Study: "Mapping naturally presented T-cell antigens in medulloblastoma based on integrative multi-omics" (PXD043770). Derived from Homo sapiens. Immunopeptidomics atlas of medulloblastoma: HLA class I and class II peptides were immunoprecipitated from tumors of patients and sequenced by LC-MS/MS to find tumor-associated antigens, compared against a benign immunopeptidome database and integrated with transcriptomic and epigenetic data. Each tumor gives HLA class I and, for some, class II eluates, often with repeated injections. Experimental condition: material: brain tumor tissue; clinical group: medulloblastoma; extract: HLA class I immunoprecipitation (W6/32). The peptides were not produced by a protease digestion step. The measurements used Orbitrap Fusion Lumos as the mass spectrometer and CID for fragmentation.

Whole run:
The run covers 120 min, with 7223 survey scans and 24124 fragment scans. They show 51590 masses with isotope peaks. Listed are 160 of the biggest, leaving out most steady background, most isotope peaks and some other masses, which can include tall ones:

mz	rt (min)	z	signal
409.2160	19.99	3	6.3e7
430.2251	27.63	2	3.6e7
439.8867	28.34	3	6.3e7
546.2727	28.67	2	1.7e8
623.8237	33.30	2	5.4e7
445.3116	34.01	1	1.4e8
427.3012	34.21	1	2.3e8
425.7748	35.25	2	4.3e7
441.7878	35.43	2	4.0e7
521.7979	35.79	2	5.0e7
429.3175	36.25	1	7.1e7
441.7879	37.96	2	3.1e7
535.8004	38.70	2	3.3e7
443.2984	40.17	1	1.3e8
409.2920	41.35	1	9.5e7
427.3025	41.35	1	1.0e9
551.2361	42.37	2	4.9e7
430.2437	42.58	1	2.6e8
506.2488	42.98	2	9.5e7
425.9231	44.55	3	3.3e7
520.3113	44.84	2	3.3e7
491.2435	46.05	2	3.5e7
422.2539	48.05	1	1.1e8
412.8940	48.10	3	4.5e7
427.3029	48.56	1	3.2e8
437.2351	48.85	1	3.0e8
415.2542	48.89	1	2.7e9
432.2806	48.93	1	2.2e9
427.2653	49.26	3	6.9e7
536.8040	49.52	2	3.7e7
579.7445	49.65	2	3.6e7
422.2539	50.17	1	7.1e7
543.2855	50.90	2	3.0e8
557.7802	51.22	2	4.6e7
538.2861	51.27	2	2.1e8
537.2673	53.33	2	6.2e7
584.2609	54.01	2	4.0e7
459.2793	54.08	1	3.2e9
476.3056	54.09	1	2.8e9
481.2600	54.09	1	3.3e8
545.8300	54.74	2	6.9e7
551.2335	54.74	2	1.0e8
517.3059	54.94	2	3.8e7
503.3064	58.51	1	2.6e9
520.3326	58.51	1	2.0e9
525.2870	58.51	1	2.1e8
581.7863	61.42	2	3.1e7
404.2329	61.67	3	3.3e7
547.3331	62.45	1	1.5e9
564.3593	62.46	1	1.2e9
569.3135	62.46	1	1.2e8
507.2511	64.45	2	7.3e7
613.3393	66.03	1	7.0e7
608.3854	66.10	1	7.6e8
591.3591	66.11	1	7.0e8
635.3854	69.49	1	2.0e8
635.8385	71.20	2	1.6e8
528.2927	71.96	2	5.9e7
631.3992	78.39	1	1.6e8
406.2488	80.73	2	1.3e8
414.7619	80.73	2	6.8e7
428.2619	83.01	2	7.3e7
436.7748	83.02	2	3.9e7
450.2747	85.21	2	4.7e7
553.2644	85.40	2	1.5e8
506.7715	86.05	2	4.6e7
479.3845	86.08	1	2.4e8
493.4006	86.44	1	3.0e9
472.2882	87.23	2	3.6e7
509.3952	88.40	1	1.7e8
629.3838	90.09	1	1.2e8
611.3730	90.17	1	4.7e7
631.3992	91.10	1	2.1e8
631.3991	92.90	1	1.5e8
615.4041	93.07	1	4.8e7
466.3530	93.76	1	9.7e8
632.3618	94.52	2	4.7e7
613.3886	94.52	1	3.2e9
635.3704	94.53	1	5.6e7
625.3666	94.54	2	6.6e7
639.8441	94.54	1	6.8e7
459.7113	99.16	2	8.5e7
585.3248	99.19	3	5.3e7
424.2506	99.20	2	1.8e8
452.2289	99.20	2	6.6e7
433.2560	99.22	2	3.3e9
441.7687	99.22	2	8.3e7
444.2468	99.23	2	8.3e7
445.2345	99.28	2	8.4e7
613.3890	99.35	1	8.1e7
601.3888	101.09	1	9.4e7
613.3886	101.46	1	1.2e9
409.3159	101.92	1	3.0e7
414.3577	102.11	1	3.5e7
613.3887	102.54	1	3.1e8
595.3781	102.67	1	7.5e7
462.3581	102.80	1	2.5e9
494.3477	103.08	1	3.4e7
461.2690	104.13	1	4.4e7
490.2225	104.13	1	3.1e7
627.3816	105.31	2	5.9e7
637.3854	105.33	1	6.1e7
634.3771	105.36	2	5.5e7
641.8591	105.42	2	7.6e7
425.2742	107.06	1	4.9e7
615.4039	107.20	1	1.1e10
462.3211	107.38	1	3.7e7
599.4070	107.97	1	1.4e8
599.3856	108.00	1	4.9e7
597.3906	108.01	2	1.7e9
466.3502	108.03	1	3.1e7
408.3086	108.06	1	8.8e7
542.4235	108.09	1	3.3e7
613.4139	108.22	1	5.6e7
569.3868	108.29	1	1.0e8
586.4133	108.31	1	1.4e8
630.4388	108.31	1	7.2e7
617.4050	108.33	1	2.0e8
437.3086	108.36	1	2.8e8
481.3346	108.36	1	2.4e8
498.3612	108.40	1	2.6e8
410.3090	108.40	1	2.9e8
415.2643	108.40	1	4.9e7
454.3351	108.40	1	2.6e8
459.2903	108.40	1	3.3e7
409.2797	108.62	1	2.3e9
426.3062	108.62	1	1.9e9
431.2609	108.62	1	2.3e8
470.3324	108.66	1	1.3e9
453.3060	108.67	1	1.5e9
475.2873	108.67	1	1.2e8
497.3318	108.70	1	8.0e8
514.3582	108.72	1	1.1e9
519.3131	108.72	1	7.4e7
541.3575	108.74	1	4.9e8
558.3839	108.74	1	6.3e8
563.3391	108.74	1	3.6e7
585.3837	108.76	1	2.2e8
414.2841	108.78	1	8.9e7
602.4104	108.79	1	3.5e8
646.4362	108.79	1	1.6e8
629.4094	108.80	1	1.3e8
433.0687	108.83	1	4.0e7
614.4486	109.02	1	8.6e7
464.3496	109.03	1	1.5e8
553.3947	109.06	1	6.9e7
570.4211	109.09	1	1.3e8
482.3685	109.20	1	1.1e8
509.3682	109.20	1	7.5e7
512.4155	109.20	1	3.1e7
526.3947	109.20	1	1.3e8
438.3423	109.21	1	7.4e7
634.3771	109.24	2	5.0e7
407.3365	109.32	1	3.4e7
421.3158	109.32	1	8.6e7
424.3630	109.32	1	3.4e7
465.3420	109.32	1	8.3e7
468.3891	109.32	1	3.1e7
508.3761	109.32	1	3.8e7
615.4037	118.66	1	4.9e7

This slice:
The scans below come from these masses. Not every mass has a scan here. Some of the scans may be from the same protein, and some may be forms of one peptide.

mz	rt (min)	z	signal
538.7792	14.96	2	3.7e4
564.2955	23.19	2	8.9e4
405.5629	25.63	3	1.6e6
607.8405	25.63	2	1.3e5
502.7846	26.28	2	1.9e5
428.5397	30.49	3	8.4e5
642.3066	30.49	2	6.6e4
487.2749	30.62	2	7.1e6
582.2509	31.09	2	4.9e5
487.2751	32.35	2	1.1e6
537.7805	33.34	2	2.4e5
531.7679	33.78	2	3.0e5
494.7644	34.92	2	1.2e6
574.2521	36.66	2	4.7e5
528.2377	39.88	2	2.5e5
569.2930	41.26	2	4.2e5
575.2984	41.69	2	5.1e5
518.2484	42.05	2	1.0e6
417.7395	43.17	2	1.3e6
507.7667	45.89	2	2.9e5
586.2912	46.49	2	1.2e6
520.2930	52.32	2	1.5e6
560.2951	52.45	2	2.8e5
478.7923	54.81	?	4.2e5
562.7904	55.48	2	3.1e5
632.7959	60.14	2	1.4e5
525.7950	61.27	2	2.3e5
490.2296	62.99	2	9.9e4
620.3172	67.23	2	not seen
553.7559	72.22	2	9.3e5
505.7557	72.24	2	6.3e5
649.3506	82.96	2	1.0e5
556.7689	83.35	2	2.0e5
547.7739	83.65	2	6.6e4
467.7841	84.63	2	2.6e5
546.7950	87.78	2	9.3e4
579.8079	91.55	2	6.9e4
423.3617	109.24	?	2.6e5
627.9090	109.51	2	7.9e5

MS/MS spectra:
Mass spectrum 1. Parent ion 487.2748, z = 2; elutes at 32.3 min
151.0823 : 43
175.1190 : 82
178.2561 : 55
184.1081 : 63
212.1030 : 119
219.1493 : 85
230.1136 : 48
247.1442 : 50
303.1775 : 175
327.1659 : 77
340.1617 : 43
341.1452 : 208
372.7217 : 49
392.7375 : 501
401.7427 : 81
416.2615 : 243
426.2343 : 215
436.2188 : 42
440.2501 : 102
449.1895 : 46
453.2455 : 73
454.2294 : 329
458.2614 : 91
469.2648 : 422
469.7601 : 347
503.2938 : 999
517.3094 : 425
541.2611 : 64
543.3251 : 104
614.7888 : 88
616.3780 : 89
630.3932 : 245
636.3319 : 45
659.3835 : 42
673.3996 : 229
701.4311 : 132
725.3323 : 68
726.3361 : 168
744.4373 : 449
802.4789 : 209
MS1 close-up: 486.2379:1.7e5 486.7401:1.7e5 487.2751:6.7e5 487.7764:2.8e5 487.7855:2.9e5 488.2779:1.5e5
Identified fragments:
| m/z | ion |
|---|---|
| 175.1190 | y1+ +R |
| 303.1775 | y2+ +Q |
| 416.2615 | y3+ +L |
| 503.2938 | y4+ +S |
| 616.3780 | y5+ +L |
| 673.3996 | y6+ +G |
| 744.4373 | y7+ +A |
| 372.7217 | y7++ |
| 230.1136 | b2+ +QT |
| 212.1030 | b2-H2O+ |
| 340.1617 | b4-H2O+ |
| 341.1452 | b4-NH3+ |
| 453.2455 | b5-H2O+ |
| 454.2294 | b5-NH3+ |
| 541.2611 | b6-NH3+ |
Best hit: QTAGLSLQR (confidence 99%)
Protein: EPM2A-interacting protein 1 (EPM2AIP1, Q7L775)
Probably mixed in: TATAITIQR [z=2] - b5+ 458.2614, y4+ 517.3094, y5+ 630.3932, y6+ 701.4311, y7+ 802.4789

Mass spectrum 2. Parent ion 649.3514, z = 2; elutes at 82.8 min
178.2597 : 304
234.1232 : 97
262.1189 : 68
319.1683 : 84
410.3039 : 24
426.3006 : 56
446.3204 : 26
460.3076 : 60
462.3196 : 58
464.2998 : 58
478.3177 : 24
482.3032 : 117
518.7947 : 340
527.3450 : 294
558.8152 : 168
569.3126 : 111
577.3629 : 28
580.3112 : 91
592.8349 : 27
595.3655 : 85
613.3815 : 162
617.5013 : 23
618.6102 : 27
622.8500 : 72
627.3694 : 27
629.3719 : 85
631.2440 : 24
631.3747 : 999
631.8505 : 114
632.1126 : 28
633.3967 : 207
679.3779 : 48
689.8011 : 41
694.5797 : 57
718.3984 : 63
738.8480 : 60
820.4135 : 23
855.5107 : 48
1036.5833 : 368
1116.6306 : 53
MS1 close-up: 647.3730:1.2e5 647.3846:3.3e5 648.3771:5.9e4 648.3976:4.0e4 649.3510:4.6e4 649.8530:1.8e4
Identified fragments:
| m/z | ion |
|---|---|
| 580.3112 | y4+ |
| 679.3779 | y5+ +V |
| 1036.5833 | y8+ +PFL |
| 518.7947 | y8++ |
| 262.1189 | b2+ +NF |
| 718.3984 | b6+ |
| 1116.6306 | b9+ +RLE |
| 558.8152 | b9++ |
| 234.1232 | a2+ |
| 613.3815 | int PFLVR |
Best hit: NFPFLVRLEY (confidence 90%)
Protein: cAMP-dependent protein kinase catalytic subunit beta (PRKACB, P22694)

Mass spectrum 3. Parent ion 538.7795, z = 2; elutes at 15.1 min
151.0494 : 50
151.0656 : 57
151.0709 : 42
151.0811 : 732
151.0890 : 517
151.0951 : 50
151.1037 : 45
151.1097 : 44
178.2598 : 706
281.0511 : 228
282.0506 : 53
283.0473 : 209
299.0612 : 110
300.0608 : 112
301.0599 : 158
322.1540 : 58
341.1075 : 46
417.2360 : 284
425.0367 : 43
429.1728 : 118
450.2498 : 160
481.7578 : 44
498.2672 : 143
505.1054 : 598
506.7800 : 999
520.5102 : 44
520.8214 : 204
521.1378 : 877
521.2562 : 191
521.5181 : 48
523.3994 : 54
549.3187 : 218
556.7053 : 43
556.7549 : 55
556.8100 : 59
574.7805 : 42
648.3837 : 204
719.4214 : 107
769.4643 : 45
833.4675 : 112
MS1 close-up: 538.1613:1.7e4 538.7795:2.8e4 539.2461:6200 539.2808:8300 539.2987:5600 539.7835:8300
Identified fragments:
| m/z | ion |
|---|---|
| 322.1540 | y2+ +RM[Oxidation] |
| 450.2498 | y3+ +K |
| 549.3187 | y4+ +V |
| 648.3837 | y5+ +V |
| 719.4214 | y6+ +A |
| 833.4675 | y7+ +N |
| 417.2360 | y7++ |
| 481.7578 | y8++ +E |
| 429.1728 | b4+ |
| 769.4643 | y7-CH4SO+ |
| 341.1075 | b3-NH3+ |
| 506.7800 | p-CH4SO++ |
Best hit: NENAVVKRM[Oxidation] (confidence 99%)
Protein: Receptor-interacting serine/threonine-protein kinase 1 (RIPK1, Q13546)

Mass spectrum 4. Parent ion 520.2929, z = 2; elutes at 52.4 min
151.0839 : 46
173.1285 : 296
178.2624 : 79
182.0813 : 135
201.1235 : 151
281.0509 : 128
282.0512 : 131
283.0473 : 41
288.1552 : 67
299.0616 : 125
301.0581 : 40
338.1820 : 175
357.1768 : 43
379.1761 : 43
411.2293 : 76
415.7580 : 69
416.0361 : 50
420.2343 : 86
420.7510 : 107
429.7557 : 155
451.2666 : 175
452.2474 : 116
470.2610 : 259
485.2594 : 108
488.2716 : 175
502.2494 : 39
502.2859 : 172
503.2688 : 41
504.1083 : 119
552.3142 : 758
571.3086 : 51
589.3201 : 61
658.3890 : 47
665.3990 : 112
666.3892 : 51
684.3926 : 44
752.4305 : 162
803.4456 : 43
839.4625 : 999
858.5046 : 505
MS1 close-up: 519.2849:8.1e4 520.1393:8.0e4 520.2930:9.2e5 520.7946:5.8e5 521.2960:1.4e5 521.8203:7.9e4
Identified fragments:
| m/z | ion |
|---|---|
| 182.0813 | y1+ +Y |
| 338.1820 | y2+ +R |
| 451.2666 | y3+ +I |
| 552.3142 | y4+ +T |
| 665.3990 | y5+ +I |
| 752.4305 | y6+ +S |
| 839.4625 | y7+ +S |
| 420.2343 | y7++ |
| 201.1235 | b2+ +SI |
| 288.1552 | b3+ +S |
| 488.2716 | b5+ +SI |
| 589.3201 | b6+ +T |
| 858.5046 | b8+ +IR |
| 429.7557 | b8++ |
| 411.2293 | y7-H2O++ |
| 357.1768 | b4-H2O+ |
| 470.2610 | b5-H2O+ |
| 571.3086 | b6-H2O+ |
| 684.3926 | b7-H2O+ |
| 420.7510 | b8-H2O++ |
| 173.1285 | a2+ |
Best hit: SISSITIRY (confidence 99%)
Protein: Angiopoietin-1 receptor (TEK, Q02763)

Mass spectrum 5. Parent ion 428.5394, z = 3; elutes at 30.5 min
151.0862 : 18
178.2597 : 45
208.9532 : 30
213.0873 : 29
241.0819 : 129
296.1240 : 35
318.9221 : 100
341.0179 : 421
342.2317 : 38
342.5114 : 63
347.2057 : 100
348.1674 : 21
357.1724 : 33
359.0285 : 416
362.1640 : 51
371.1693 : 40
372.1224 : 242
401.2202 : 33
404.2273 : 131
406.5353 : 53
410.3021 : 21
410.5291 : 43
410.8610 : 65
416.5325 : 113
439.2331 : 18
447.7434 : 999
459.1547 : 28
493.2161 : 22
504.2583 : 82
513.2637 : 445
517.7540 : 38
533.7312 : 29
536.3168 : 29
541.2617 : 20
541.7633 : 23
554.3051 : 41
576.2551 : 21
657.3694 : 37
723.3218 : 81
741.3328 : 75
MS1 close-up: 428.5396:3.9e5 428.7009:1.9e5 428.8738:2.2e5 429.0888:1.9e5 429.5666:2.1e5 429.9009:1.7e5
Identified fragments:
| m/z | ion |
|---|---|
| 347.2057 | y5++ |
| 404.2273 | y6++ +N |
| 447.7434 | y7++ +S |
| 513.2637 | y8++ +M |
| 342.5114 | y8+++ |
| 439.2331 | y7-NH3++ |
| 504.2583 | y8-H2O++ |
| 241.0819 | b2-H2O+ |
| 372.1224 | b3-H2O+ |
| 459.1547 | b4-H2O+ |
Best hit: EEMSNLRNKY (confidence 90%)
Protein: Desmoplakin (DSP, P15924)

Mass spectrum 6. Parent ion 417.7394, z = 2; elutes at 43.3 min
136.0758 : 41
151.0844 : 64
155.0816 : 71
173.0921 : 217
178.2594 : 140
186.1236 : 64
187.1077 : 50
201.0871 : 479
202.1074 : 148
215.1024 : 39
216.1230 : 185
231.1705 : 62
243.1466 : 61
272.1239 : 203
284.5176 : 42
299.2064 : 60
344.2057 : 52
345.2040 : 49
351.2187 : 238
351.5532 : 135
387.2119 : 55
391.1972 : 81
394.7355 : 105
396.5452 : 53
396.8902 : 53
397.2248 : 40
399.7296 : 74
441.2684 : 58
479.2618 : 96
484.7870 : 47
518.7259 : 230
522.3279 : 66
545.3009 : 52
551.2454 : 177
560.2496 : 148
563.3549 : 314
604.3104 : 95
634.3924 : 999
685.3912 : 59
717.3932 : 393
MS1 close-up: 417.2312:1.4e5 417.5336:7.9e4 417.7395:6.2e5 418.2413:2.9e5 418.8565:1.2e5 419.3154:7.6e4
Identified fragments:
| m/z | ion |
|---|---|
| 231.1705 | y2+ +IV |
| 563.3549 | y5+ +FGK |
| 634.3924 | y6+ +A |
| 201.0871 | b2+ +AE |
| 272.1239 | b3+ +A |
| 604.3104 | b6+ +FGK |
| 717.3932 | b7+ +I |
| 173.0921 | a2+ |
| 186.1236 | int GK |
| 299.2064 | int GKI |
Best hit: AEAFGKIV (confidence 90%)
Protein: Transcription intermediary factor 1-beta (TRIM28, Q13263)

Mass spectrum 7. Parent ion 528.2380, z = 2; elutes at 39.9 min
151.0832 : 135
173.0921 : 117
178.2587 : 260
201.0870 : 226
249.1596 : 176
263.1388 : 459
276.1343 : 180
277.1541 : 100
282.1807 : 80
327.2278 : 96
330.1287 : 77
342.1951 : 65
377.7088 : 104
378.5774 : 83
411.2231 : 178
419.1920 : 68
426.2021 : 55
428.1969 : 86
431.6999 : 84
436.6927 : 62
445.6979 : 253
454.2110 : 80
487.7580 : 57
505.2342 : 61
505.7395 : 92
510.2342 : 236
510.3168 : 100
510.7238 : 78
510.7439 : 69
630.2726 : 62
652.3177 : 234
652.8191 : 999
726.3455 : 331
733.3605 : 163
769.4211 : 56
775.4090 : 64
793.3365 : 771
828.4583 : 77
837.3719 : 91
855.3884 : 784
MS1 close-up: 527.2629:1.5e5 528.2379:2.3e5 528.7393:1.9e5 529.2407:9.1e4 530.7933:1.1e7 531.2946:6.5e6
Identified fragments:
| m/z | ion |
|---|---|
| 263.1388 | y2+ +PF |
| 426.2021 | y3+ +Y |
| 726.3455 | y6+ +GKD |
| 855.3884 | y7+ +E |
| 428.1969 | y7++ |
| 201.0870 | b2+ +AE |
| 330.1287 | b3+ +E |
| 630.2726 | b6+ +GKD |
| 793.3365 | b7+ +Y |
| 445.6979 | b8++ +P |
| 837.3719 | y7-H2O+ |
| 419.1920 | y7-H2O++ |
| 436.6927 | b8-H2O++ |
| 173.0921 | a2+ |
Best hit: AEEGKDYPF (confidence 99%)
Protein: DNA methyltransferase 1-associated protein 1 (DMAP1, Q9NPF5)

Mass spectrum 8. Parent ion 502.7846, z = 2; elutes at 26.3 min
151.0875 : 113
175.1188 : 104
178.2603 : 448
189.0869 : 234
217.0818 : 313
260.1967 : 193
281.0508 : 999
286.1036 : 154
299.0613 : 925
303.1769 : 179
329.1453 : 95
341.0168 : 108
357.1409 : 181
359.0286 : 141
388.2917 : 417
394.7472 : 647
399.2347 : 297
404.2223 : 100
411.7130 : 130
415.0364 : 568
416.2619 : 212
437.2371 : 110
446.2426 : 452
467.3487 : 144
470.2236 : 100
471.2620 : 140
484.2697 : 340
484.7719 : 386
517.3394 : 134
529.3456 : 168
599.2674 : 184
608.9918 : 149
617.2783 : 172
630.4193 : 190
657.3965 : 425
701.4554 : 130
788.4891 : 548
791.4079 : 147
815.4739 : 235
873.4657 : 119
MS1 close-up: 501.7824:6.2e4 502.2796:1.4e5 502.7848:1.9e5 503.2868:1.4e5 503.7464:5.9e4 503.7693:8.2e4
Identified fragments:
| m/z | ion |
|---|---|
| 260.1967 | y2+ +KL |
| 388.2917 | y3+ +K |
| 517.3394 | y4+ +E |
| 630.4193 | y5+ +L |
| 701.4554 | y6+ +A |
| 788.4891 | y7+ +S |
| 394.7472 | y7++ |
| 217.0818 | b2+ +SE |
| 617.2783 | b6+ |
| 873.4657 | b8+ +KK |
| 437.2371 | b8++ |
| 286.1036 | b3-H2O+ |
| 357.1409 | b4-H2O+ |
| 470.2236 | b5-H2O+ |
| 599.2674 | b6-H2O+ |
| 189.0869 | a2+ |
Best hit: SESALEKKL (confidence 99%)
Protein: Regulation of nuclear pre-mRNA domain-containing protein 1B (RPRD1B, Q9NQG5)

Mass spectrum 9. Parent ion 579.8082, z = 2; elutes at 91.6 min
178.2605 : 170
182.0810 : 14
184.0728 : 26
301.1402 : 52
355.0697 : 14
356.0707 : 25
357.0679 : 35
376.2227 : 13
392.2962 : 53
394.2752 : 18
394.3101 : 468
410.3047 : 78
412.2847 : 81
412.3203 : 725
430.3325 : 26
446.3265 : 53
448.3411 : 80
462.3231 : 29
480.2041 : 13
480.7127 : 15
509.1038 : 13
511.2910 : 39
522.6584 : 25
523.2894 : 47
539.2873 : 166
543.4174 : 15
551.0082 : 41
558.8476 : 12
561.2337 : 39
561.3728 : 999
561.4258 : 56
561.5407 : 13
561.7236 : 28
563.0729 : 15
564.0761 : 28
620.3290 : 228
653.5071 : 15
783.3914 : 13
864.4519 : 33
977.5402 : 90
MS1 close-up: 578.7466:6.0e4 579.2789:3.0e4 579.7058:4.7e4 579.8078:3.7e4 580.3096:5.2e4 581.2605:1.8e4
Identified fragments:
| m/z | ion |
|---|---|
| 182.0810 | y1+ +Y |
| 620.3290 | y5+ |
| 783.3914 | y6+ +Y |
| 376.2227 | b3+ +YVL |
| 539.2873 | b4+ +Y |
| 864.4519 | b7+ +PLD |
| 977.5402 | b8+ +L |
| 511.2910 | a4+ |
Best hit: YVLYPLDLY (confidence 90%)
Protein: Cytoplasmic FMR1-interacting protein 2 (CYFIP2, Q96F07)

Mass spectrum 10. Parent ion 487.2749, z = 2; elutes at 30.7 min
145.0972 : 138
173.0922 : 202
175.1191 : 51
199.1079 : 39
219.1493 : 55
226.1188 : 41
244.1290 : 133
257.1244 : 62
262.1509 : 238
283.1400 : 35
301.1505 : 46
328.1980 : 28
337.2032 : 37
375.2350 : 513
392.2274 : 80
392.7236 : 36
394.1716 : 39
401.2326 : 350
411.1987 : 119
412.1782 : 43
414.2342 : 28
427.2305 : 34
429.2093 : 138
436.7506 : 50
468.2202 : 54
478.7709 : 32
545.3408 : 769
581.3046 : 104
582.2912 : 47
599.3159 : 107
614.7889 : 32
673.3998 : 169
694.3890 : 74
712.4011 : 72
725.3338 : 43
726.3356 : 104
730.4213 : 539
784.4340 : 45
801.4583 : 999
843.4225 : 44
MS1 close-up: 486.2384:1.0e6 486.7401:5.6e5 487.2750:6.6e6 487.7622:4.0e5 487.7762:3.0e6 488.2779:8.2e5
Identified fragments:
| m/z | ion |
|---|---|
| 175.1191 | y1+ +R |
| 262.1509 | y2+ +S |
| 375.2350 | y3+ +L |
| 545.3408 | y5+ +GI |
| 673.3998 | y6+ +Q |
| 337.2032 | y6++ |
| 730.4213 | y7+ +G |
| 801.4583 | y8+ +A |
| 401.2326 | y8++ |
| 436.7506 | y9++ +A |
| 173.0922 | b2+ +TA |
| 244.1290 | b3+ +A |
| 301.1505 | b4+ +G |
| 429.2093 | b5+ +Q |
| 599.3159 | b7+ +GI |
| 712.4011 | b8+ +L |
| 328.1980 | y6-H2O++ |
| 784.4340 | y8-NH3+ |
| 392.2274 | y8-H2O++ |
| 392.7236 | y8-NH3++ |
| 226.1188 | b3-H2O+ |
| 283.1400 | b4-H2O+ |
| 411.1987 | b5-H2O+ |
| 412.1782 | b5-NH3+ |
| 468.2202 | b6-H2O+ |
| 581.3046 | b7-H2O+ |
| 582.2912 | b7-NH3+ |
| 694.3890 | b8-H2O+ |
| 145.0972 | a2+ |
| 257.1244 | int AGQ |
Best hit: TAAGQGILSR (confidence 99%)
Protein: Dystonin (DST, Q03001)

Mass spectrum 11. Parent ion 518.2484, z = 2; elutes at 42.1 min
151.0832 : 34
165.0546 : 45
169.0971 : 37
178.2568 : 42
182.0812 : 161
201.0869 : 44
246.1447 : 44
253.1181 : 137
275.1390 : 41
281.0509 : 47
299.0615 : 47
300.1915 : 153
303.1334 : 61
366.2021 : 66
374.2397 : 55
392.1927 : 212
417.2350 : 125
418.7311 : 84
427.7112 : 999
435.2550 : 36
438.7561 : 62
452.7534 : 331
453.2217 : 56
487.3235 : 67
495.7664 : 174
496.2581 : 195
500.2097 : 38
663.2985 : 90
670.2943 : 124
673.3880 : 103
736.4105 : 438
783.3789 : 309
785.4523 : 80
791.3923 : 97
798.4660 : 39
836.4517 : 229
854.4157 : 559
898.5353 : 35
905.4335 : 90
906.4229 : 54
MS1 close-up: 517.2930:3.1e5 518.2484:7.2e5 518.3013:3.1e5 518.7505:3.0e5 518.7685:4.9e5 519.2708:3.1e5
Identified fragments:
| m/z | ion |
|---|---|
| 182.0812 | y1+ +Y |
| 253.1181 | y2+ +A |
| 366.2021 | y3+ +L |
| 670.2943 | b6+ |
| 783.3789 | b7+ +L |
| 392.1927 | b7++ |
| 854.4157 | b8+ +A |
| 427.7112 | b8++ |
| 169.0971 | int PA |
Best hit: HNSPAYLAY (confidence 90%)
Protein: SWI/SNF-related matrix-associated actin-dependent regulator of chromatin subfamily E member 1 (SMARCE1, Q969G3)
Probably mixed in: AEYGEIKNI [z=2] - b2+ 201.0869, y2+ 246.1447, y3+ 374.2397, y4+ 487.3235, b6+ 663.2985, y6+ 673.3880, b7+ 791.3923, y7+ 836.4517, b8+ 905.4335

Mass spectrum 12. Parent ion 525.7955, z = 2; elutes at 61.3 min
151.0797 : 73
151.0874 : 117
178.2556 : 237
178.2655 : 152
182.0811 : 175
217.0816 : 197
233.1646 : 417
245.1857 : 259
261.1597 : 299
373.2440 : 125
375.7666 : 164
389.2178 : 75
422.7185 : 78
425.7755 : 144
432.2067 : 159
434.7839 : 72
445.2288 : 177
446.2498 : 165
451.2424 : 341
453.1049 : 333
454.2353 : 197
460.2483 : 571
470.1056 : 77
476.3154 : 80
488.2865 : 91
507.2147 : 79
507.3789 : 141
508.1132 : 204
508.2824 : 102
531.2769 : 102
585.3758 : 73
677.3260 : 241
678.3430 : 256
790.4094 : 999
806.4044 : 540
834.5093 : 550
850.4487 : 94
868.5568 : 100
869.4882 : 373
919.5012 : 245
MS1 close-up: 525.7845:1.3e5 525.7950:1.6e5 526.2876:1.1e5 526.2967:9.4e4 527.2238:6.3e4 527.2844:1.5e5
Identified fragments:
| m/z | ion |
|---|---|
| 245.1857 | y2+ +LL |
| 373.2440 | y3+ +Q |
| 834.5093 | y7+ |
| 217.0816 | b2+ +SE |
| 432.2067 | b4+ +SK |
| 531.2769 | b5+ +V |
| 678.3430 | b6+ +F |
| 806.4044 | b7+ +Q |
| 460.2483 | b8++ +L |
| 451.2424 | b8-H2O++ |
| 389.2178 | int FQL |
| 488.2865 | int VFQL |
Best hit: SESKVFQLL (confidence 99%)
Protein: FYVE, RhoGEF and PH domain-containing protein 6 (FGD6, Q6ZV73)

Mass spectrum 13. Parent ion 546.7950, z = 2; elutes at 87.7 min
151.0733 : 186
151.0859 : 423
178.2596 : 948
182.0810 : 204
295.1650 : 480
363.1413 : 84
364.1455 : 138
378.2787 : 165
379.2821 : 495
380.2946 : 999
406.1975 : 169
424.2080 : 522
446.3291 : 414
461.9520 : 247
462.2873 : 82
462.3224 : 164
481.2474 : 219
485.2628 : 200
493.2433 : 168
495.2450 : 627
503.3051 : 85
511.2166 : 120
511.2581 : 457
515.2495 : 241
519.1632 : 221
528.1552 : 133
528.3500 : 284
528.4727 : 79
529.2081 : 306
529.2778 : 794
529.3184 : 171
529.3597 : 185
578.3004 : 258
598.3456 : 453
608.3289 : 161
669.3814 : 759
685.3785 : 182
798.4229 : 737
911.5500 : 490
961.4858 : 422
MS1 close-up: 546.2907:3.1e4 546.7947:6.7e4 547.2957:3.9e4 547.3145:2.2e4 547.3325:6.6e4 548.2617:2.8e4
Identified fragments:
| m/z | ion |
|---|---|
| 295.1650 | y2+ +YL |
| 424.2080 | y3+ +E |
| 495.2450 | y4+ +A |
| 608.3289 | y5+ +I |
| 485.2628 | b4+ |
| 598.3456 | b5+ +I |
| 669.3814 | b6+ +A |
| 798.4229 | b7+ +E |
| 961.4858 | b8+ +Y |
| 406.1975 | y3-H2O+ |
Best hit: EEIIIAEYL (confidence 99%)
Protein: NEDD8 ultimate buster 1 (NUB1, Q9Y5A7)

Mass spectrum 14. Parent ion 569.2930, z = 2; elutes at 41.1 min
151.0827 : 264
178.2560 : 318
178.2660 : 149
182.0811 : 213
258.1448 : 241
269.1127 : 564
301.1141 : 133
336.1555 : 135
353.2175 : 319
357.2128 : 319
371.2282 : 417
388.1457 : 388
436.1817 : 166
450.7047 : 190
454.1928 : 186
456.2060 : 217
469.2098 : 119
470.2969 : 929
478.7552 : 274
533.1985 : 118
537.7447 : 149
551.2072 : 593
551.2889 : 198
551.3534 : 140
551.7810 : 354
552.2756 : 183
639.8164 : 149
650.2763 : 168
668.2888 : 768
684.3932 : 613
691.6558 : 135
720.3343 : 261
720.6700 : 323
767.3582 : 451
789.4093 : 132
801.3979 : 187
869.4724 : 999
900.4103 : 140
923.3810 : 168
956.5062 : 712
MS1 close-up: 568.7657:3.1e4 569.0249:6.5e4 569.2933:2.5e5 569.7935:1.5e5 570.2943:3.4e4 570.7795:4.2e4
Identified fragments:
| m/z | ion |
|---|---|
| 182.0811 | y1+ +Y |
| 269.1127 | y2+ +S |
| 454.1928 | y4+ +GQ |
| 668.2888 | y6+ +VD |
| 767.3582 | y7+ +V |
| 258.1448 | b2+ +KE |
| 371.2282 | b3+ +I |
| 470.2969 | b4+ +V |
| 684.3932 | b6+ +VD |
| 869.4724 | b8+ +GQ |
| 956.5062 | b9+ +S |
| 478.7552 | b9++ |
| 436.1817 | y4-H2O+ |
| 551.2072 | y5-H2O+ |
| 650.2763 | y6-H2O+ |
| 353.2175 | b3-H2O+ |
| 551.3534 | b5-H2O+ |
| 301.1141 | int DGQ |
| 388.1457 | int DGQS |
Best hit: KEIVVDGQSY (confidence 99%)
Protein: Arf-GAP with GTPase, ANK repeat and PH domain-containing protein 3 (AGAP3, Q96P47) (or a close relative)

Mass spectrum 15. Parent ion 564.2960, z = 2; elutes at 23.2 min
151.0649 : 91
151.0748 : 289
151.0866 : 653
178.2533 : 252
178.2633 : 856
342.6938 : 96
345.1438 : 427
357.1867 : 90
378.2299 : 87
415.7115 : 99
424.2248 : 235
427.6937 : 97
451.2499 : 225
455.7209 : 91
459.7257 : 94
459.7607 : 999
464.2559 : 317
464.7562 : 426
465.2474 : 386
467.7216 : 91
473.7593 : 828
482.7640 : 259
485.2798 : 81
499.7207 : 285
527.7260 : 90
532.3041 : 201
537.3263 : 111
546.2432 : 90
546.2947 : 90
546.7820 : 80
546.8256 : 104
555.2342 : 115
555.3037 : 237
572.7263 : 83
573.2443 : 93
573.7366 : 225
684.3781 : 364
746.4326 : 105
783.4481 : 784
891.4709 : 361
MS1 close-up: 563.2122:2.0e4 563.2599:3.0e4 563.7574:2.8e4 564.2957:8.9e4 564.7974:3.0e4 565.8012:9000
Identified fragments:
| m/z | ion |
|---|---|
| 345.1438 | y2+ +YY |
| 464.2559 | y7++ |
| 357.1867 | b3+ +AER |
| 485.2798 | b4+ +K |
| 684.3781 | b6+ +AQ |
| 342.6938 | b6++ |
| 783.4481 | b7+ +V |
| 473.7593 | b8++ +Y |
| 464.7562 | b8-H2O++ |
| 465.2474 | b8-NH3++ |
Best hit: AERKAQVYY (confidence 99%)
Protein: Endothelin-converting enzyme 1 (ECE1, P42892)

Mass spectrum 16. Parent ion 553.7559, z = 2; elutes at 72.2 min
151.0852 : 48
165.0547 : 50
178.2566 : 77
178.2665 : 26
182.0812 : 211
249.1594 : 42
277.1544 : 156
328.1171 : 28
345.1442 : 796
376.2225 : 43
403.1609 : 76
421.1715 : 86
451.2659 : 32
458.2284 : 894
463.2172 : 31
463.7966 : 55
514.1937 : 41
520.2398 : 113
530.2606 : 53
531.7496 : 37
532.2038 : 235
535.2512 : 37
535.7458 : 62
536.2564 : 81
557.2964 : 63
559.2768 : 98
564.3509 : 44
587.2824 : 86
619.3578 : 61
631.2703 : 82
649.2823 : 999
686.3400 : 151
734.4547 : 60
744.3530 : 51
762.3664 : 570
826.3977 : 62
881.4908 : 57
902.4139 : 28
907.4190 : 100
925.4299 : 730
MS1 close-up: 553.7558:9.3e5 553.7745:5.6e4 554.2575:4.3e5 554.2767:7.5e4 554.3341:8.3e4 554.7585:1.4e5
Identified fragments:
| m/z | ion |
|---|---|
| 182.0812 | y1+ +Y |
| 345.1442 | y2+ +Y |
| 458.2284 | y3+ +L |
| 557.2964 | y4+ +V |
| 686.3400 | y5+ +E |
| 902.4139 | y7+ +SE |
| 421.1715 | b4+ |
| 649.2823 | b6+ +EV |
| 762.3664 | b7+ +L |
| 925.4299 | b8+ +Y |
| 403.1609 | b4-H2O+ |
| 532.2038 | b5-H2O+ |
| 631.2703 | b6-H2O+ |
| 744.3530 | b7-H2O+ |
| 907.4190 | b8-H2O+ |
| 249.1594 | int LY-CO |
| 277.1544 | int LY |
| 376.2225 | int VLY |
Best hit: GFSEEVLYY (confidence 99%)
Protein: Fibronectin type-III domain-containing protein 3A (FNDC3A, Q9Y2H6)
Probably mixed in: LIM[Oxidation]GLILRY [z=2] - y3+ 451.2659, y4+ 564.3509, y6+ 734.4547, y7+ 881.4908

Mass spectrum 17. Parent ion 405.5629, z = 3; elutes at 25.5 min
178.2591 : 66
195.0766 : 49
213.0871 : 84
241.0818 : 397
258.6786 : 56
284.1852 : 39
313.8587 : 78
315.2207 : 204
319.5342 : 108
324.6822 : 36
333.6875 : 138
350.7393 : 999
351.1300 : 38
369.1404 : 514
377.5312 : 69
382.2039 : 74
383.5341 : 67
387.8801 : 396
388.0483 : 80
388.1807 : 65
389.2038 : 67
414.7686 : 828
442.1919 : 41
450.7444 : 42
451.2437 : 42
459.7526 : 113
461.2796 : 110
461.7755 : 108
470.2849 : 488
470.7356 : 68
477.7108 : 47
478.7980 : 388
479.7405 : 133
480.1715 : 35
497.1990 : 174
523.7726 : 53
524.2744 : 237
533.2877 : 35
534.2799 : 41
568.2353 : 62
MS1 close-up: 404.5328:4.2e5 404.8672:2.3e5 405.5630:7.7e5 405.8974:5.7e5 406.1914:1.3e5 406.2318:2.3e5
Identified fragments:
| m/z | ion |
|---|---|
| 258.6786 | y4++ |
| 315.2207 | y5++ +L |
| 350.7393 | y6++ +A |
| 414.7686 | y7++ +Q |
| 478.7980 | y8++ +Q |
| 319.5342 | y8+++ |
| 470.2849 | y8-NH3++ |
| 241.0818 | b2-H2O+ |
| 369.1404 | b3-H2O+ |
| 497.1990 | b4-H2O+ |
| 568.2353 | b5-H2O+ |
| 533.2877 | b9-H2O++ |
Best hit: EEQQALQKKL (confidence 99%)
Protein: Tropomyosin beta chain (TPM2, P07951)

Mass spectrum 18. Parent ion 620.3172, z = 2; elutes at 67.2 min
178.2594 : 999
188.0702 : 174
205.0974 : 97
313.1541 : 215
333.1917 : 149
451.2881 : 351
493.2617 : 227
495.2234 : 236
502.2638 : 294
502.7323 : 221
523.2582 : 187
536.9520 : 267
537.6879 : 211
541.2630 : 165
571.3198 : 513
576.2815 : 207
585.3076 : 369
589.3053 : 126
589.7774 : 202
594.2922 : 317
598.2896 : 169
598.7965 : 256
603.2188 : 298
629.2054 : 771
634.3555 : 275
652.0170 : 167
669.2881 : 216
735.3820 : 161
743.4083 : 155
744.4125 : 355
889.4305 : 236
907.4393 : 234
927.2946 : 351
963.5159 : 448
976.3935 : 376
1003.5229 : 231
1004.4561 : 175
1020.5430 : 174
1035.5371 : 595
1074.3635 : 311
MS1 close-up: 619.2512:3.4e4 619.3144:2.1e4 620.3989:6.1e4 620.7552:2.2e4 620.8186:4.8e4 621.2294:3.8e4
Identified fragments:
| m/z | ion |
|---|---|
| 205.0974 | y1+ +W |
| 333.1917 | y2+ +K |
| 634.3555 | y5+ +STL |
| 963.5159 | y8+ +ESL |
| 907.4393 | b8+ |
| 1035.5371 | b9+ +K |
| 889.4305 | b8-H2O+ |
Best hit: FEESLSTLKW (confidence 90%)
Protein: Endothelin-converting enzyme 1 (ECE1, P42892)

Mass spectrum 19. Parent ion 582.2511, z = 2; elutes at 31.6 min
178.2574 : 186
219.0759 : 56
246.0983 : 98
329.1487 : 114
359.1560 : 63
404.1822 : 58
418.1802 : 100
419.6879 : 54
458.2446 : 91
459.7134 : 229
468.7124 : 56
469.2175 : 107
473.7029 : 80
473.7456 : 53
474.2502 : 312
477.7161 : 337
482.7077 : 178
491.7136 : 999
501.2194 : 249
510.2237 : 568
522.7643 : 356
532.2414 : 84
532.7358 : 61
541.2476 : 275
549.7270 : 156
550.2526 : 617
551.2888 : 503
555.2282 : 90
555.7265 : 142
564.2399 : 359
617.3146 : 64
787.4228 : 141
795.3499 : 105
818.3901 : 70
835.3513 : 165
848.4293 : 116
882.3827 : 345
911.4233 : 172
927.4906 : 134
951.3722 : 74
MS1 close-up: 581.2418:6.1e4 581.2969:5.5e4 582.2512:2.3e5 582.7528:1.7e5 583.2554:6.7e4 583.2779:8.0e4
Identified fragments:
| m/z | ion |
|---|---|
| 329.1487 | y2+ +FY |
| 795.3499 | y5+ +M[Oxidation]RY |
| 882.3827 | y6+ +S |
| 510.2237 | y7++ +H |
| 835.3513 | b7+ |
| 418.1802 | b7++ |
| 491.7136 | b8++ +F |
| 501.2194 | y7-H2O++ |
| 482.7077 | b8-H2O++ |
| 550.2526 | p-CH4SO++ |
Best hit: GSHSM[Oxidation]RYFY (confidence 99%)
Protein: HLA class I histocompatibility antigen, B alpha chain (HLA-B, P01889)

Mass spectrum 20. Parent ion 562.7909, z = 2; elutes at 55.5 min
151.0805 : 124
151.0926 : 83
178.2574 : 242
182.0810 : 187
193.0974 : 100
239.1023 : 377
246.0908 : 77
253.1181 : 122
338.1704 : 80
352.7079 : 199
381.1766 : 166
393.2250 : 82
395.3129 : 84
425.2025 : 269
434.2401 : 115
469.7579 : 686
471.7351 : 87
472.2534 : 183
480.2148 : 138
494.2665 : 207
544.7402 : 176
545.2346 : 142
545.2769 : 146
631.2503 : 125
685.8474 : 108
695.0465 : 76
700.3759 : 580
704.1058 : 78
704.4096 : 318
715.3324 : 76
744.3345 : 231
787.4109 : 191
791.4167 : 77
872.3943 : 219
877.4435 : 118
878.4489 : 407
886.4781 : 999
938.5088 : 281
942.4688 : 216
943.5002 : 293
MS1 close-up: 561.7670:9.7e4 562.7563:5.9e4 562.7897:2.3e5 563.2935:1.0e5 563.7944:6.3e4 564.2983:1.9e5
Identified fragments:
| m/z | ion |
|---|---|
| 182.0810 | y1+ +Y |
| 239.1023 | y2+ +G |
| 338.1704 | y3+ +V |
| 425.2025 | y4+ +S |
| 938.5088 | y8+ |
| 469.7579 | y8++ |
| 700.3759 | b6+ |
| 787.4109 | b7+ +S |
| 886.4781 | b8+ +V |
| 943.5002 | b9+ +G |
| 472.2534 | b9++ |
Best hit: GEPRFISVGY (confidence 99%)
Protein: HLA class I histocompatibility antigen, B alpha chain (HLA-B, P01889) (or a close relative)

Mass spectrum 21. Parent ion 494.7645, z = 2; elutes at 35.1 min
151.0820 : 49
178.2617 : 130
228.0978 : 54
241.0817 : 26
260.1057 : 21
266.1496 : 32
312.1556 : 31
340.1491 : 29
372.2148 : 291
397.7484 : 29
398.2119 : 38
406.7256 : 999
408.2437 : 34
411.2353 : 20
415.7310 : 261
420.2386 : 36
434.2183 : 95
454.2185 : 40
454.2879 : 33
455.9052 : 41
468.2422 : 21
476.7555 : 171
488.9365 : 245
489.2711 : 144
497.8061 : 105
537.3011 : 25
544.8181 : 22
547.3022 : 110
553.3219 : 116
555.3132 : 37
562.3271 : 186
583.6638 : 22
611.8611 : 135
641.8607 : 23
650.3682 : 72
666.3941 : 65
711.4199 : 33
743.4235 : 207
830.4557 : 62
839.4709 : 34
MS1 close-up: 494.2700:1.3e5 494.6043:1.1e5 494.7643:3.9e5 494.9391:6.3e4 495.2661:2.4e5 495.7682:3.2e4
Identified fragments:
| m/z | ion |
|---|---|
| 434.2183 | y3+ +RQM |
| 547.3022 | y4+ +L |
| 743.4235 | y6+ +PV |
| 372.2148 | y6++ |
| 830.4557 | y7+ +S |
| 415.7310 | y7++ |
| 555.3132 | b6+ |
| 711.4199 | b7+ +R |
| 839.4709 | b8+ +Q |
| 420.2386 | b8++ |
| 260.1057 | y2-H2O+ |
| 406.7256 | y7-H2O++ |
| 228.0978 | b3-H2O+ |
| 537.3011 | b6-H2O+ |
| 411.2353 | b8-H2O++ |
Best hit: ASSPVLRQM (confidence 99%)
Protein: Nuclear receptor coactivator 1 (NCOA1, Q15788)

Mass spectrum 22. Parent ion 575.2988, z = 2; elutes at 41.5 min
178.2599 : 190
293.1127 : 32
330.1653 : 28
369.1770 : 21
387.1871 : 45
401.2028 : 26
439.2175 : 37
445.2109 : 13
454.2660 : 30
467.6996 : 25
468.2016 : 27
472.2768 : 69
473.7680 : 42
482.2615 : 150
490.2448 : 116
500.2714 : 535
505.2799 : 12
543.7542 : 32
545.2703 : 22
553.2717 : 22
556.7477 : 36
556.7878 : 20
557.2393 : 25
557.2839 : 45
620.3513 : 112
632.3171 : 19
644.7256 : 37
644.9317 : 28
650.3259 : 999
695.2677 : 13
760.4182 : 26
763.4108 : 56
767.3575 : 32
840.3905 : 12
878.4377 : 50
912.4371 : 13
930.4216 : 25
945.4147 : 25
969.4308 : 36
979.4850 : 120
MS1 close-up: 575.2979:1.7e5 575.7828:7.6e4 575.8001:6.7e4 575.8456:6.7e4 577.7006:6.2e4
Identified fragments:
| m/z | ion |
|---|---|
| 553.2717 | y4+ |
| 650.3259 | y5+ +P |
| 763.4108 | y6+ +I |
| 878.4377 | y7+ +D |
| 979.4850 | y8+ +T |
| 490.2448 | y8++ |
| 387.1871 | b4+ |
| 500.2714 | b5+ +I |
| 632.3171 | y5-H2O+ |
| 369.1770 | b4-H2O+ |
| 482.2615 | b5-H2O+ |
| 472.2768 | a5+ |
| 330.1653 | int TDI |
Best hit: AVTDIPTYNR (confidence 99%)
Protein: Synaptotagmin-14 (SYT14, Q8NB59)

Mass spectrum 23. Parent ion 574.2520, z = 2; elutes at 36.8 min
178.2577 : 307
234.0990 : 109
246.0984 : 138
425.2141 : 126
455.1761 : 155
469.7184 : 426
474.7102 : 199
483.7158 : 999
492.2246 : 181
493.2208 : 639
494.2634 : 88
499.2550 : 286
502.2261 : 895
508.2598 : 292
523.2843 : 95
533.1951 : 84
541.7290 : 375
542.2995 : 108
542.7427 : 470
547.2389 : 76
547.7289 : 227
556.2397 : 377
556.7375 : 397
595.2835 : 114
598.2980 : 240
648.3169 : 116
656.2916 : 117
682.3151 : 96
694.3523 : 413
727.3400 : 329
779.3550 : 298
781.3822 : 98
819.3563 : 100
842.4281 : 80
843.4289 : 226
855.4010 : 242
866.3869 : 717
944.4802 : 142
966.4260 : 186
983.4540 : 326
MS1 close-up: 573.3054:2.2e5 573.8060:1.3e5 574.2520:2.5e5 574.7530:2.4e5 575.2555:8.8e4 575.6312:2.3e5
Against scan 19, this peptide measures about 16.00 Da lighter. Shifted by that mass, divided by the ion's charge: scan 19's b7+ to 819.3563, b8++ to 483.7158, y5+ to 779.3550, y6+ to 866.3869, y7++ to 502.2261.
Identified fragments:
| m/z | ion |
|---|---|
| 648.3169 | y4+ |
| 779.3550 | y5+ +M |
| 866.3869 | y6+ +S |
| 502.2261 | y7++ +H |
| 656.2916 | b6+ |
| 819.3563 | b7+ +Y |
| 966.4260 | b8+ +F |
| 483.7158 | b8++ |
| 493.2208 | y7-H2O++ |
| 474.7102 | b8-H2O++ |
Best hit: GSHSMRYFY (confidence 99%)
Protein: HLA class I histocompatibility antigen, B alpha chain (HLA-B, P01889)

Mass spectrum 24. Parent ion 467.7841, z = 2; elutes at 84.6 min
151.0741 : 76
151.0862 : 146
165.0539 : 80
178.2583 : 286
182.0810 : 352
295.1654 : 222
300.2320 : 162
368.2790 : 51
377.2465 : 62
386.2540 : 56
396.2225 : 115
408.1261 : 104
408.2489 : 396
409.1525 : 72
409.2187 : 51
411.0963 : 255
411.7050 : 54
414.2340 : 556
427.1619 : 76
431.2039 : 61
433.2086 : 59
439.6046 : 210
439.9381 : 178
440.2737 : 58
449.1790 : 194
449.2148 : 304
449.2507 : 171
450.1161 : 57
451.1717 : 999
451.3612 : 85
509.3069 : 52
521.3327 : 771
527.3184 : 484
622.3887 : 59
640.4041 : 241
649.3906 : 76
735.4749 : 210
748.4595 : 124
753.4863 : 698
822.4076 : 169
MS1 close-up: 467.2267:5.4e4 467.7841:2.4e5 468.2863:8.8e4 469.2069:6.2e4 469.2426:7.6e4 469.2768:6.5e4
Identified fragments:
| m/z | ion |
|---|---|
| 182.0810 | y1+ +Y |
| 295.1654 | y2+ +L |
| 408.2489 | y3+ +L |
| 521.3327 | y4+ +L |
| 649.3906 | y6+ +GA |
| 748.4595 | y7+ +V |
| 414.2340 | b5+ |
| 527.3184 | b6+ +L |
| 640.4041 | b7+ +L |
| 753.4863 | b8+ +L |
| 396.2225 | b5-H2O+ |
| 509.3069 | b6-H2O+ |
| 622.3887 | b7-H2O+ |
| 735.4749 | b8-H2O+ |
Best hit: SVVGALLLY (confidence 95%)
Protein: Proton-transporting V-type ATPase complex assembly regulator TMEM9 (TMEM9, Q9P0T7)

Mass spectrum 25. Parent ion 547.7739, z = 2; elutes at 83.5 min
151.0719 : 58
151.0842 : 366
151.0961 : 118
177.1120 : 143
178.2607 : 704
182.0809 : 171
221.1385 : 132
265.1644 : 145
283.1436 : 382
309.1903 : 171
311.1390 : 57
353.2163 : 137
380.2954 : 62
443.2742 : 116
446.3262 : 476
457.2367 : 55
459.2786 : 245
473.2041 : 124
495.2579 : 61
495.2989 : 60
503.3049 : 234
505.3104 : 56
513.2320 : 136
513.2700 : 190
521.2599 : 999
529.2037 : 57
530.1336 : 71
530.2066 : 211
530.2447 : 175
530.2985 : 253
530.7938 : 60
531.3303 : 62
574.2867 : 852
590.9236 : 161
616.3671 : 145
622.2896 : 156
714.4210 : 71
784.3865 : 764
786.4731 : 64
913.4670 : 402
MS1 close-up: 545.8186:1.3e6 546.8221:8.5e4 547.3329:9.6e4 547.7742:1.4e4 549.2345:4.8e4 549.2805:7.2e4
Identified fragments:
| m/z | ion |
|---|---|
| 182.0809 | y1+ +Y |
| 521.2599 | y4+ +PLE |
| 574.2867 | b5+ |
| 913.4670 | b8+ +PLE |
Best hit: PEFSLPLEY (confidence 40%)
Protein: E3 ubiquitin-protein ligase RNF13 (RNF13, O43567), if the peptide is right

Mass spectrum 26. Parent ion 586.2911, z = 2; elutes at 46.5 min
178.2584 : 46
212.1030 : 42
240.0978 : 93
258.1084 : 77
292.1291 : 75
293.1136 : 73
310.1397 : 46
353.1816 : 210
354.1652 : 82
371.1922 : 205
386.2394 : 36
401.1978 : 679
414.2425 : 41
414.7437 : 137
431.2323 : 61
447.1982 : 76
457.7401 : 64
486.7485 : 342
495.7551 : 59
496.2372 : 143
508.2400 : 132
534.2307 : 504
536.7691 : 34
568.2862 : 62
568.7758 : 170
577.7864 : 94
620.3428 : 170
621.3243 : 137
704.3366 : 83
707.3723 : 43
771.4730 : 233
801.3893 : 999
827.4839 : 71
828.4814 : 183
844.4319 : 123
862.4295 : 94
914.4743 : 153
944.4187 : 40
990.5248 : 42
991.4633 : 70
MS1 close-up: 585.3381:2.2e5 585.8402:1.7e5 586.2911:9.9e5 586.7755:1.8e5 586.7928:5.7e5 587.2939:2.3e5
Identified fragments:
| m/z | ion |
|---|---|
| 310.1397 | y2+ +QY |
| 447.1982 | y3+ +H |
| 534.2307 | y4+ +S |
| 704.3366 | y6+ +GL |
| 801.3893 | y7+ +P |
| 401.1978 | y7++ |
| 914.4743 | y8+ +L |
| 457.7401 | y8++ |
| 258.1084 | b2+ +QE |
| 371.1922 | b3+ +L |
| 495.7551 | b9++ |
| 292.1291 | y2-H2O+ |
| 293.1136 | y2-NH3+ |
| 240.0978 | b2-H2O+ |
| 353.1816 | b3-H2O+ |
| 354.1652 | b3-NH3+ |
| 508.2400 | b5-NH3+ |
| 620.3428 | b6-H2O+ |
| 621.3243 | b6-NH3+ |
| 707.3723 | b7-H2O+ |
| 844.4319 | b8-H2O+ |
| 486.7485 | b9-H2O++ |
Best hit: QELPGLSHQY (confidence 99%)
Protein: DNA repair nuclease/redox regulator APEX1 (APEX1, P27695)

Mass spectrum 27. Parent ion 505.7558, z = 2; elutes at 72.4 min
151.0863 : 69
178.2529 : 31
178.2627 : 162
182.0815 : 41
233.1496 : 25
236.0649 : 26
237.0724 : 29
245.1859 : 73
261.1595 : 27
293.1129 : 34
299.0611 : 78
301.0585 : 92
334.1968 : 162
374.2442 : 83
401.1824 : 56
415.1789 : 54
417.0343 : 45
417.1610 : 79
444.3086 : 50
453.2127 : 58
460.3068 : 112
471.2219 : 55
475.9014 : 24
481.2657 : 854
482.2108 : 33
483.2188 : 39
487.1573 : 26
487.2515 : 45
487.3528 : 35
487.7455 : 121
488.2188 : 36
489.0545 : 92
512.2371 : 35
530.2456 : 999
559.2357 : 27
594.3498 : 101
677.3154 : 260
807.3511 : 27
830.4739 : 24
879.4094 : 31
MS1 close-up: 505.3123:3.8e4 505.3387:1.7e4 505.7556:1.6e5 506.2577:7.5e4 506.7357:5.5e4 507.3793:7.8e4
Identified fragments:
| m/z | ion |
|---|---|
| 233.1496 | y2+ +TL |
| 334.1968 | y3+ +T |
| 481.2657 | y4+ +F |
| 594.3498 | y5+ +I |
| 417.1610 | b4+ |
| 530.2456 | b5+ +I |
| 677.3154 | b6+ +F |
| 879.4094 | b8+ +TT |
| 512.2371 | b5-H2O+ |
| 261.1595 | int IF |
Best hit: SEAEIFTTL (confidence 99%)
Protein: Fibronectin type-III domain-containing protein 3A (FNDC3A, Q9Y2H6)

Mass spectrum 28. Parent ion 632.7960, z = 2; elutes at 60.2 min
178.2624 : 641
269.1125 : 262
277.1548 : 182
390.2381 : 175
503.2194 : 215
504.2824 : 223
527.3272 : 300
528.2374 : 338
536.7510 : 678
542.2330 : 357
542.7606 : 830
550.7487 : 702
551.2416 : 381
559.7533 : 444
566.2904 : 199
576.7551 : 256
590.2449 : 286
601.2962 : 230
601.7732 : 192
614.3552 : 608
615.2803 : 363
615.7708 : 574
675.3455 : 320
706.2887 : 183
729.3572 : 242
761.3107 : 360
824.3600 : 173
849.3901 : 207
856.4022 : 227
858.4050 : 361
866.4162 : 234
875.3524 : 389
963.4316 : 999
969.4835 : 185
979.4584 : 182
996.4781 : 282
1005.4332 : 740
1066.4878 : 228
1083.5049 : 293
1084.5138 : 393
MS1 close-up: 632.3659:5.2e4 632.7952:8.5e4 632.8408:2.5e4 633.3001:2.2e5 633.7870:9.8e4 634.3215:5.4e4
Identified fragments:
| m/z | ion |
|---|---|
| 269.1125 | y2+ +SY |
| 590.2449 | y5+ +GTY |
| 761.3107 | y7+ +GN |
| 875.3524 | y8+ +N |
| 277.1548 | b2+ +LY |
| 390.2381 | b3+ +I |
| 504.2824 | b4+ +N |
| 675.3455 | b6+ +GN |
| 996.4781 | b9+ +GTY |
| 1083.5049 | b10+ +S |
| 979.4584 | b9-NH3+ |
| 1066.4878 | b10-NH3+ |
| 1084.5138 | b10+ 13C |
Best hit: LYINGNGTYSY (confidence 99%)
Protein: Nucleolar protein 4 (NOL4, O94818)

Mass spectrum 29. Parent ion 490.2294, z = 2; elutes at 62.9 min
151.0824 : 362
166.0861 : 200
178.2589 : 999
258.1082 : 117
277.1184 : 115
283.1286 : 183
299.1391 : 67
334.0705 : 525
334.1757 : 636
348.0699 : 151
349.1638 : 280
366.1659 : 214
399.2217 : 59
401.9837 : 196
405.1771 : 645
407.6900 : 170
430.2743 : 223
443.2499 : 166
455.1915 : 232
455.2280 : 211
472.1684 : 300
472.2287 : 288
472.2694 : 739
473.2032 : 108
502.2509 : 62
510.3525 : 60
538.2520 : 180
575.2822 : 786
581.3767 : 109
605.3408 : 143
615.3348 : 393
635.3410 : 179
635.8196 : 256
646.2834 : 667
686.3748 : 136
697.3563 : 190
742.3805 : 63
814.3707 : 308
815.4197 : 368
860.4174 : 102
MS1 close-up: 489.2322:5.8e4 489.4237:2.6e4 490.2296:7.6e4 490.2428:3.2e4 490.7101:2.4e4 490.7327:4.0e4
Identified fragments:
| m/z | ion |
|---|---|
| 166.0861 | y1+ +F |
| 334.1757 | y3+ +PA |
| 575.2822 | y6+ +PGS |
| 258.1082 | b2+ +QE |
| 405.1771 | b3+ +F |
| 646.2834 | b6+ +PGS |
| 814.3707 | b8+ +PA |
Best hit: QEFPGSPAF (confidence 98%)
Protein: Cytosolic Fe-S cluster assembly factor NUBP2 (NUBP2, Q9Y5Y2)
Probably mixed in: TEVITAAEF [z=2] - y3+ 366.1659, b4+ 443.2499, y5+ 538.2520, b6+ 615.3348, b7+ 686.3748

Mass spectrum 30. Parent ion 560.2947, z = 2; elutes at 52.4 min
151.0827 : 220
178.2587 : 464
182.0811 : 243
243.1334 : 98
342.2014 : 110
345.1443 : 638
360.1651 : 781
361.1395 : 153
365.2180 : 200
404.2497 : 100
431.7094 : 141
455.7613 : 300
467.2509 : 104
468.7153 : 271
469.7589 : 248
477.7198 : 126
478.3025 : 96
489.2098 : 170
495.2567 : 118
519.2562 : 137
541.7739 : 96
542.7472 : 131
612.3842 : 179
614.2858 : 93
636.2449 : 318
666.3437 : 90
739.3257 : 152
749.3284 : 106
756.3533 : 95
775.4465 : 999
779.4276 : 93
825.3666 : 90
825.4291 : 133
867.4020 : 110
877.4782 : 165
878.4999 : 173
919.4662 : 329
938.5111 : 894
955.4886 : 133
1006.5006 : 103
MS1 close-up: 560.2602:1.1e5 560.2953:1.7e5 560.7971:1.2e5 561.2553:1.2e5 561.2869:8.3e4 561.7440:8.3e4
Identified fragments:
| m/z | ion |
|---|---|
| 182.0811 | y1+ +Y |
| 345.1443 | y2+ +Y |
| 919.4662 | y7+ |
| 1006.5006 | y8+ +S |
| 612.3842 | b6+ |
| 775.4465 | b7+ +Y |
| 938.5111 | b8+ +Y |
| 469.7589 | b8++ |
Best hit: ISAARLYYY (confidence 99%)
Protein: DNA dC->dU-editing enzyme APOBEC-3F (APOBEC3F, Q8IUX4) (or a close relative)
Probably mixed in: NEDNGIIKAF [z=2] - y3+ 365.2180, y4+ 478.3025, b7+ 756.3533, y8+ 877.4782, b9+ 955.4886

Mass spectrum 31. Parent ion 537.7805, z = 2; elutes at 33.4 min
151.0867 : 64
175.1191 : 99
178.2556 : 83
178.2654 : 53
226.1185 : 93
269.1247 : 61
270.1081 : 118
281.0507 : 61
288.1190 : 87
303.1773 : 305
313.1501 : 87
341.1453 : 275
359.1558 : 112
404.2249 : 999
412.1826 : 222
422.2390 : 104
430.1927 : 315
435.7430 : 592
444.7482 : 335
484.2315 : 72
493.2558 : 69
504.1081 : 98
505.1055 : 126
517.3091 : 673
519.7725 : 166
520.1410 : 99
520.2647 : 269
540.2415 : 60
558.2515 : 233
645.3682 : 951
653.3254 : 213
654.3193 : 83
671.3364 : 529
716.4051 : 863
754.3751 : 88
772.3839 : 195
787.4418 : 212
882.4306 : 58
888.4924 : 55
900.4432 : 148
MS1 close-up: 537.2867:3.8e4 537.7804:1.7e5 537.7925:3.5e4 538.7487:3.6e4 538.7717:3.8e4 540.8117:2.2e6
Identified fragments:
| m/z | ion |
|---|---|
| 175.1191 | y1+ +R |
| 303.1773 | y2+ +Q |
| 404.2249 | y3+ +T |
| 517.3091 | y4+ +I |
| 645.3682 | y5+ +Q |
| 716.4051 | y6+ +A |
| 787.4418 | y7+ +A |
| 888.4924 | y8+ +T |
| 444.7482 | y8++ |
| 288.1190 | b3+ +ADT |
| 359.1558 | b4+ +A |
| 430.1927 | b5+ +A |
| 558.2515 | b6+ +Q |
| 671.3364 | b7+ +I |
| 772.3839 | b8+ +T |
| 900.4432 | b9+ +Q |
| 435.7430 | y8-H2O++ |
| 493.2558 | y9-H2O++ |
| 270.1081 | b3-H2O+ |
| 341.1453 | b4-H2O+ |
| 412.1826 | b5-H2O+ |
| 540.2415 | b6-H2O+ |
| 653.3254 | b7-H2O+ |
| 754.3751 | b8-H2O+ |
| 882.4306 | b9-H2O+ |
Best hit: ADTAAQITQR (confidence 99%)
Protein: HLA class I histocompatibility antigen, B alpha chain (HLA-B, P01889) (or a close relative)

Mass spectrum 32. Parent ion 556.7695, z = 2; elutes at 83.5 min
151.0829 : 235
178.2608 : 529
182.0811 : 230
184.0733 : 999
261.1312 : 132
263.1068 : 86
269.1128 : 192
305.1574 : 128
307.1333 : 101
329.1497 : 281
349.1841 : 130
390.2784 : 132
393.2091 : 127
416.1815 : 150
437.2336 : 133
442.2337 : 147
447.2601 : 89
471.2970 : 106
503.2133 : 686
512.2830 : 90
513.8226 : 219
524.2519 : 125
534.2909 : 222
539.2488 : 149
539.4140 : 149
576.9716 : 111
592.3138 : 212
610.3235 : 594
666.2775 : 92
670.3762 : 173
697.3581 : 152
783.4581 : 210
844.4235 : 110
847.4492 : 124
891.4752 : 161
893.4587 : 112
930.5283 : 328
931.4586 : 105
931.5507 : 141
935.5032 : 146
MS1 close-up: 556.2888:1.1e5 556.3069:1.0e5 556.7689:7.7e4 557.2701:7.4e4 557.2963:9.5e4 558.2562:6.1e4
Identified fragments:
| m/z | ion |
|---|---|
| 182.0811 | y1+ +Y |
| 269.1128 | y2+ +S |
| 416.1815 | y3+ +F |
| 503.2133 | y4+ +S |
| 666.2775 | y5+ +Y |
| 447.2601 | b4+ |
| 610.3235 | b5+ +Y |
| 697.3581 | b6+ +S |
| 844.4235 | b7+ +F |
| 931.4586 | b8+ +S |
| 592.3138 | b5-H2O+ |
Best hit: VLFSYSFSY (confidence 99%)
Protein: ATP synthase F(0) complex subunit f, mitochondrial (ATP5MF, P56134)

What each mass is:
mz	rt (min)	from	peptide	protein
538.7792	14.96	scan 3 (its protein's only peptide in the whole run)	NENAVVKRM[Oxidation]	RIPK1 (rests on one peptide)
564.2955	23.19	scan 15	AERKAQVYY	ECE1
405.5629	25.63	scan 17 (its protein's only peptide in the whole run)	EEQQALQKKL	TPM2 (rests on one peptide)
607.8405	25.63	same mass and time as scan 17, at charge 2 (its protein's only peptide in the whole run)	EEQQALQKKL	TPM2 (rests on one peptide)
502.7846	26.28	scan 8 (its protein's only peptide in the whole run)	SESALEKKL	RPRD1B (rests on one peptide)
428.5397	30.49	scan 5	EEMSNLRNKY	DSP
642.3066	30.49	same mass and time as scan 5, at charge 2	EEMSNLRNKY	DSP
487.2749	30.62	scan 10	TAAGQGILSR	DST
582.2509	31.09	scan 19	GSHSM[Oxidation]RYFY	HLA-B
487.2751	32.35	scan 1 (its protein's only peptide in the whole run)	QTAGLSLQR	EPM2AIP1 (rests on one peptide)
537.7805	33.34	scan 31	ADTAAQITQR	HLA-B (or a close relative)
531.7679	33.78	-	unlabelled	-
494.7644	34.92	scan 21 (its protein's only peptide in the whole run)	ASSPVLRQM	NCOA1 (rests on one peptide)
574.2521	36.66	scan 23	GSHSMRYFY	HLA-B
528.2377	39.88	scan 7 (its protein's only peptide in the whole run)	AEEGKDYPF	DMAP1 (rests on one peptide)
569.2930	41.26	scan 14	KEIVVDGQSY	AGAP3 (or a close relative)
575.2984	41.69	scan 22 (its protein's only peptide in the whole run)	AVTDIPTYNR	SYT14 (rests on one peptide)
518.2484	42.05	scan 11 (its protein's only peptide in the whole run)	HNSPAYLAY	SMARCE1 (rests on one peptide)
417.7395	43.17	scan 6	AEAFGKIV	TRIM28
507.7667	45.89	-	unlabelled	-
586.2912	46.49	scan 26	QELPGLSHQY	APEX1
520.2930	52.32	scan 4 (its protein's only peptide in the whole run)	SISSITIRY	TEK (rests on one peptide)
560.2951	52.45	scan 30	ISAARLYYY	APOBEC3F (or a close relative)
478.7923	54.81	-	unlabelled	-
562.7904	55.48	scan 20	GEPRFISVGY	HLA-B (or a close relative)
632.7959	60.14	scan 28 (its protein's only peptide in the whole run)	LYINGNGTYSY	NOL4 (rests on one peptide)
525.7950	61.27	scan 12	SESKVFQLL	FGD6
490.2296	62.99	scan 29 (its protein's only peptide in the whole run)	QEFPGSPAF	NUBP2 (rests on one peptide)
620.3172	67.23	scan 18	FEESLSTLKW	ECE1
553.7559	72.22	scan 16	GFSEEVLYY	FNDC3A
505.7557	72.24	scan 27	SEAEIFTTL	FNDC3A
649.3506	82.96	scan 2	NFPFLVRLEY	PRKACB
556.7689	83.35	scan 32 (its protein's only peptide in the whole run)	VLFSYSFSY	ATP5MF (rests on one peptide)
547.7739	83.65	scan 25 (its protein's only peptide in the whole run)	PEFSLPLEY (only a guess)	RNF13, if the peptide is right (rests on one peptide)
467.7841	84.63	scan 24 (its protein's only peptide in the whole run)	SVVGALLLY	TMEM9 (rests on one peptide)
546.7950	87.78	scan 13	EEIIIAEYL	NUB1
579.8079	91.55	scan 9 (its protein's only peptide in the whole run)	YVLYPLDLY	CYFIP2 (rests on one peptide)
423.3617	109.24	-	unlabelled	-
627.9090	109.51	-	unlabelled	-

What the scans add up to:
- Scans 15 and 18: 2 peptides of Endothelin-converting enzyme 1 (ECE1, P42892). These scans cover residues 174-182 and 475-484 of its 770 residues.
- Scans 16 and 27: 2 peptides of Fibronectin type-III domain-containing protein 3A (FNDC3A, Q9Y2H6). These scans cover residues 359-367 and 453-461 of its 1198 residues.
- Scans 19, 20, 23 and 31: 3 peptides of HLA class I histocompatibility antigen, B alpha chain (HLA-B, P01889). These scans cover residues 25-33, 42-51 and 160-169 of its 362 residues. 2 of the peptides could also come from a close relative.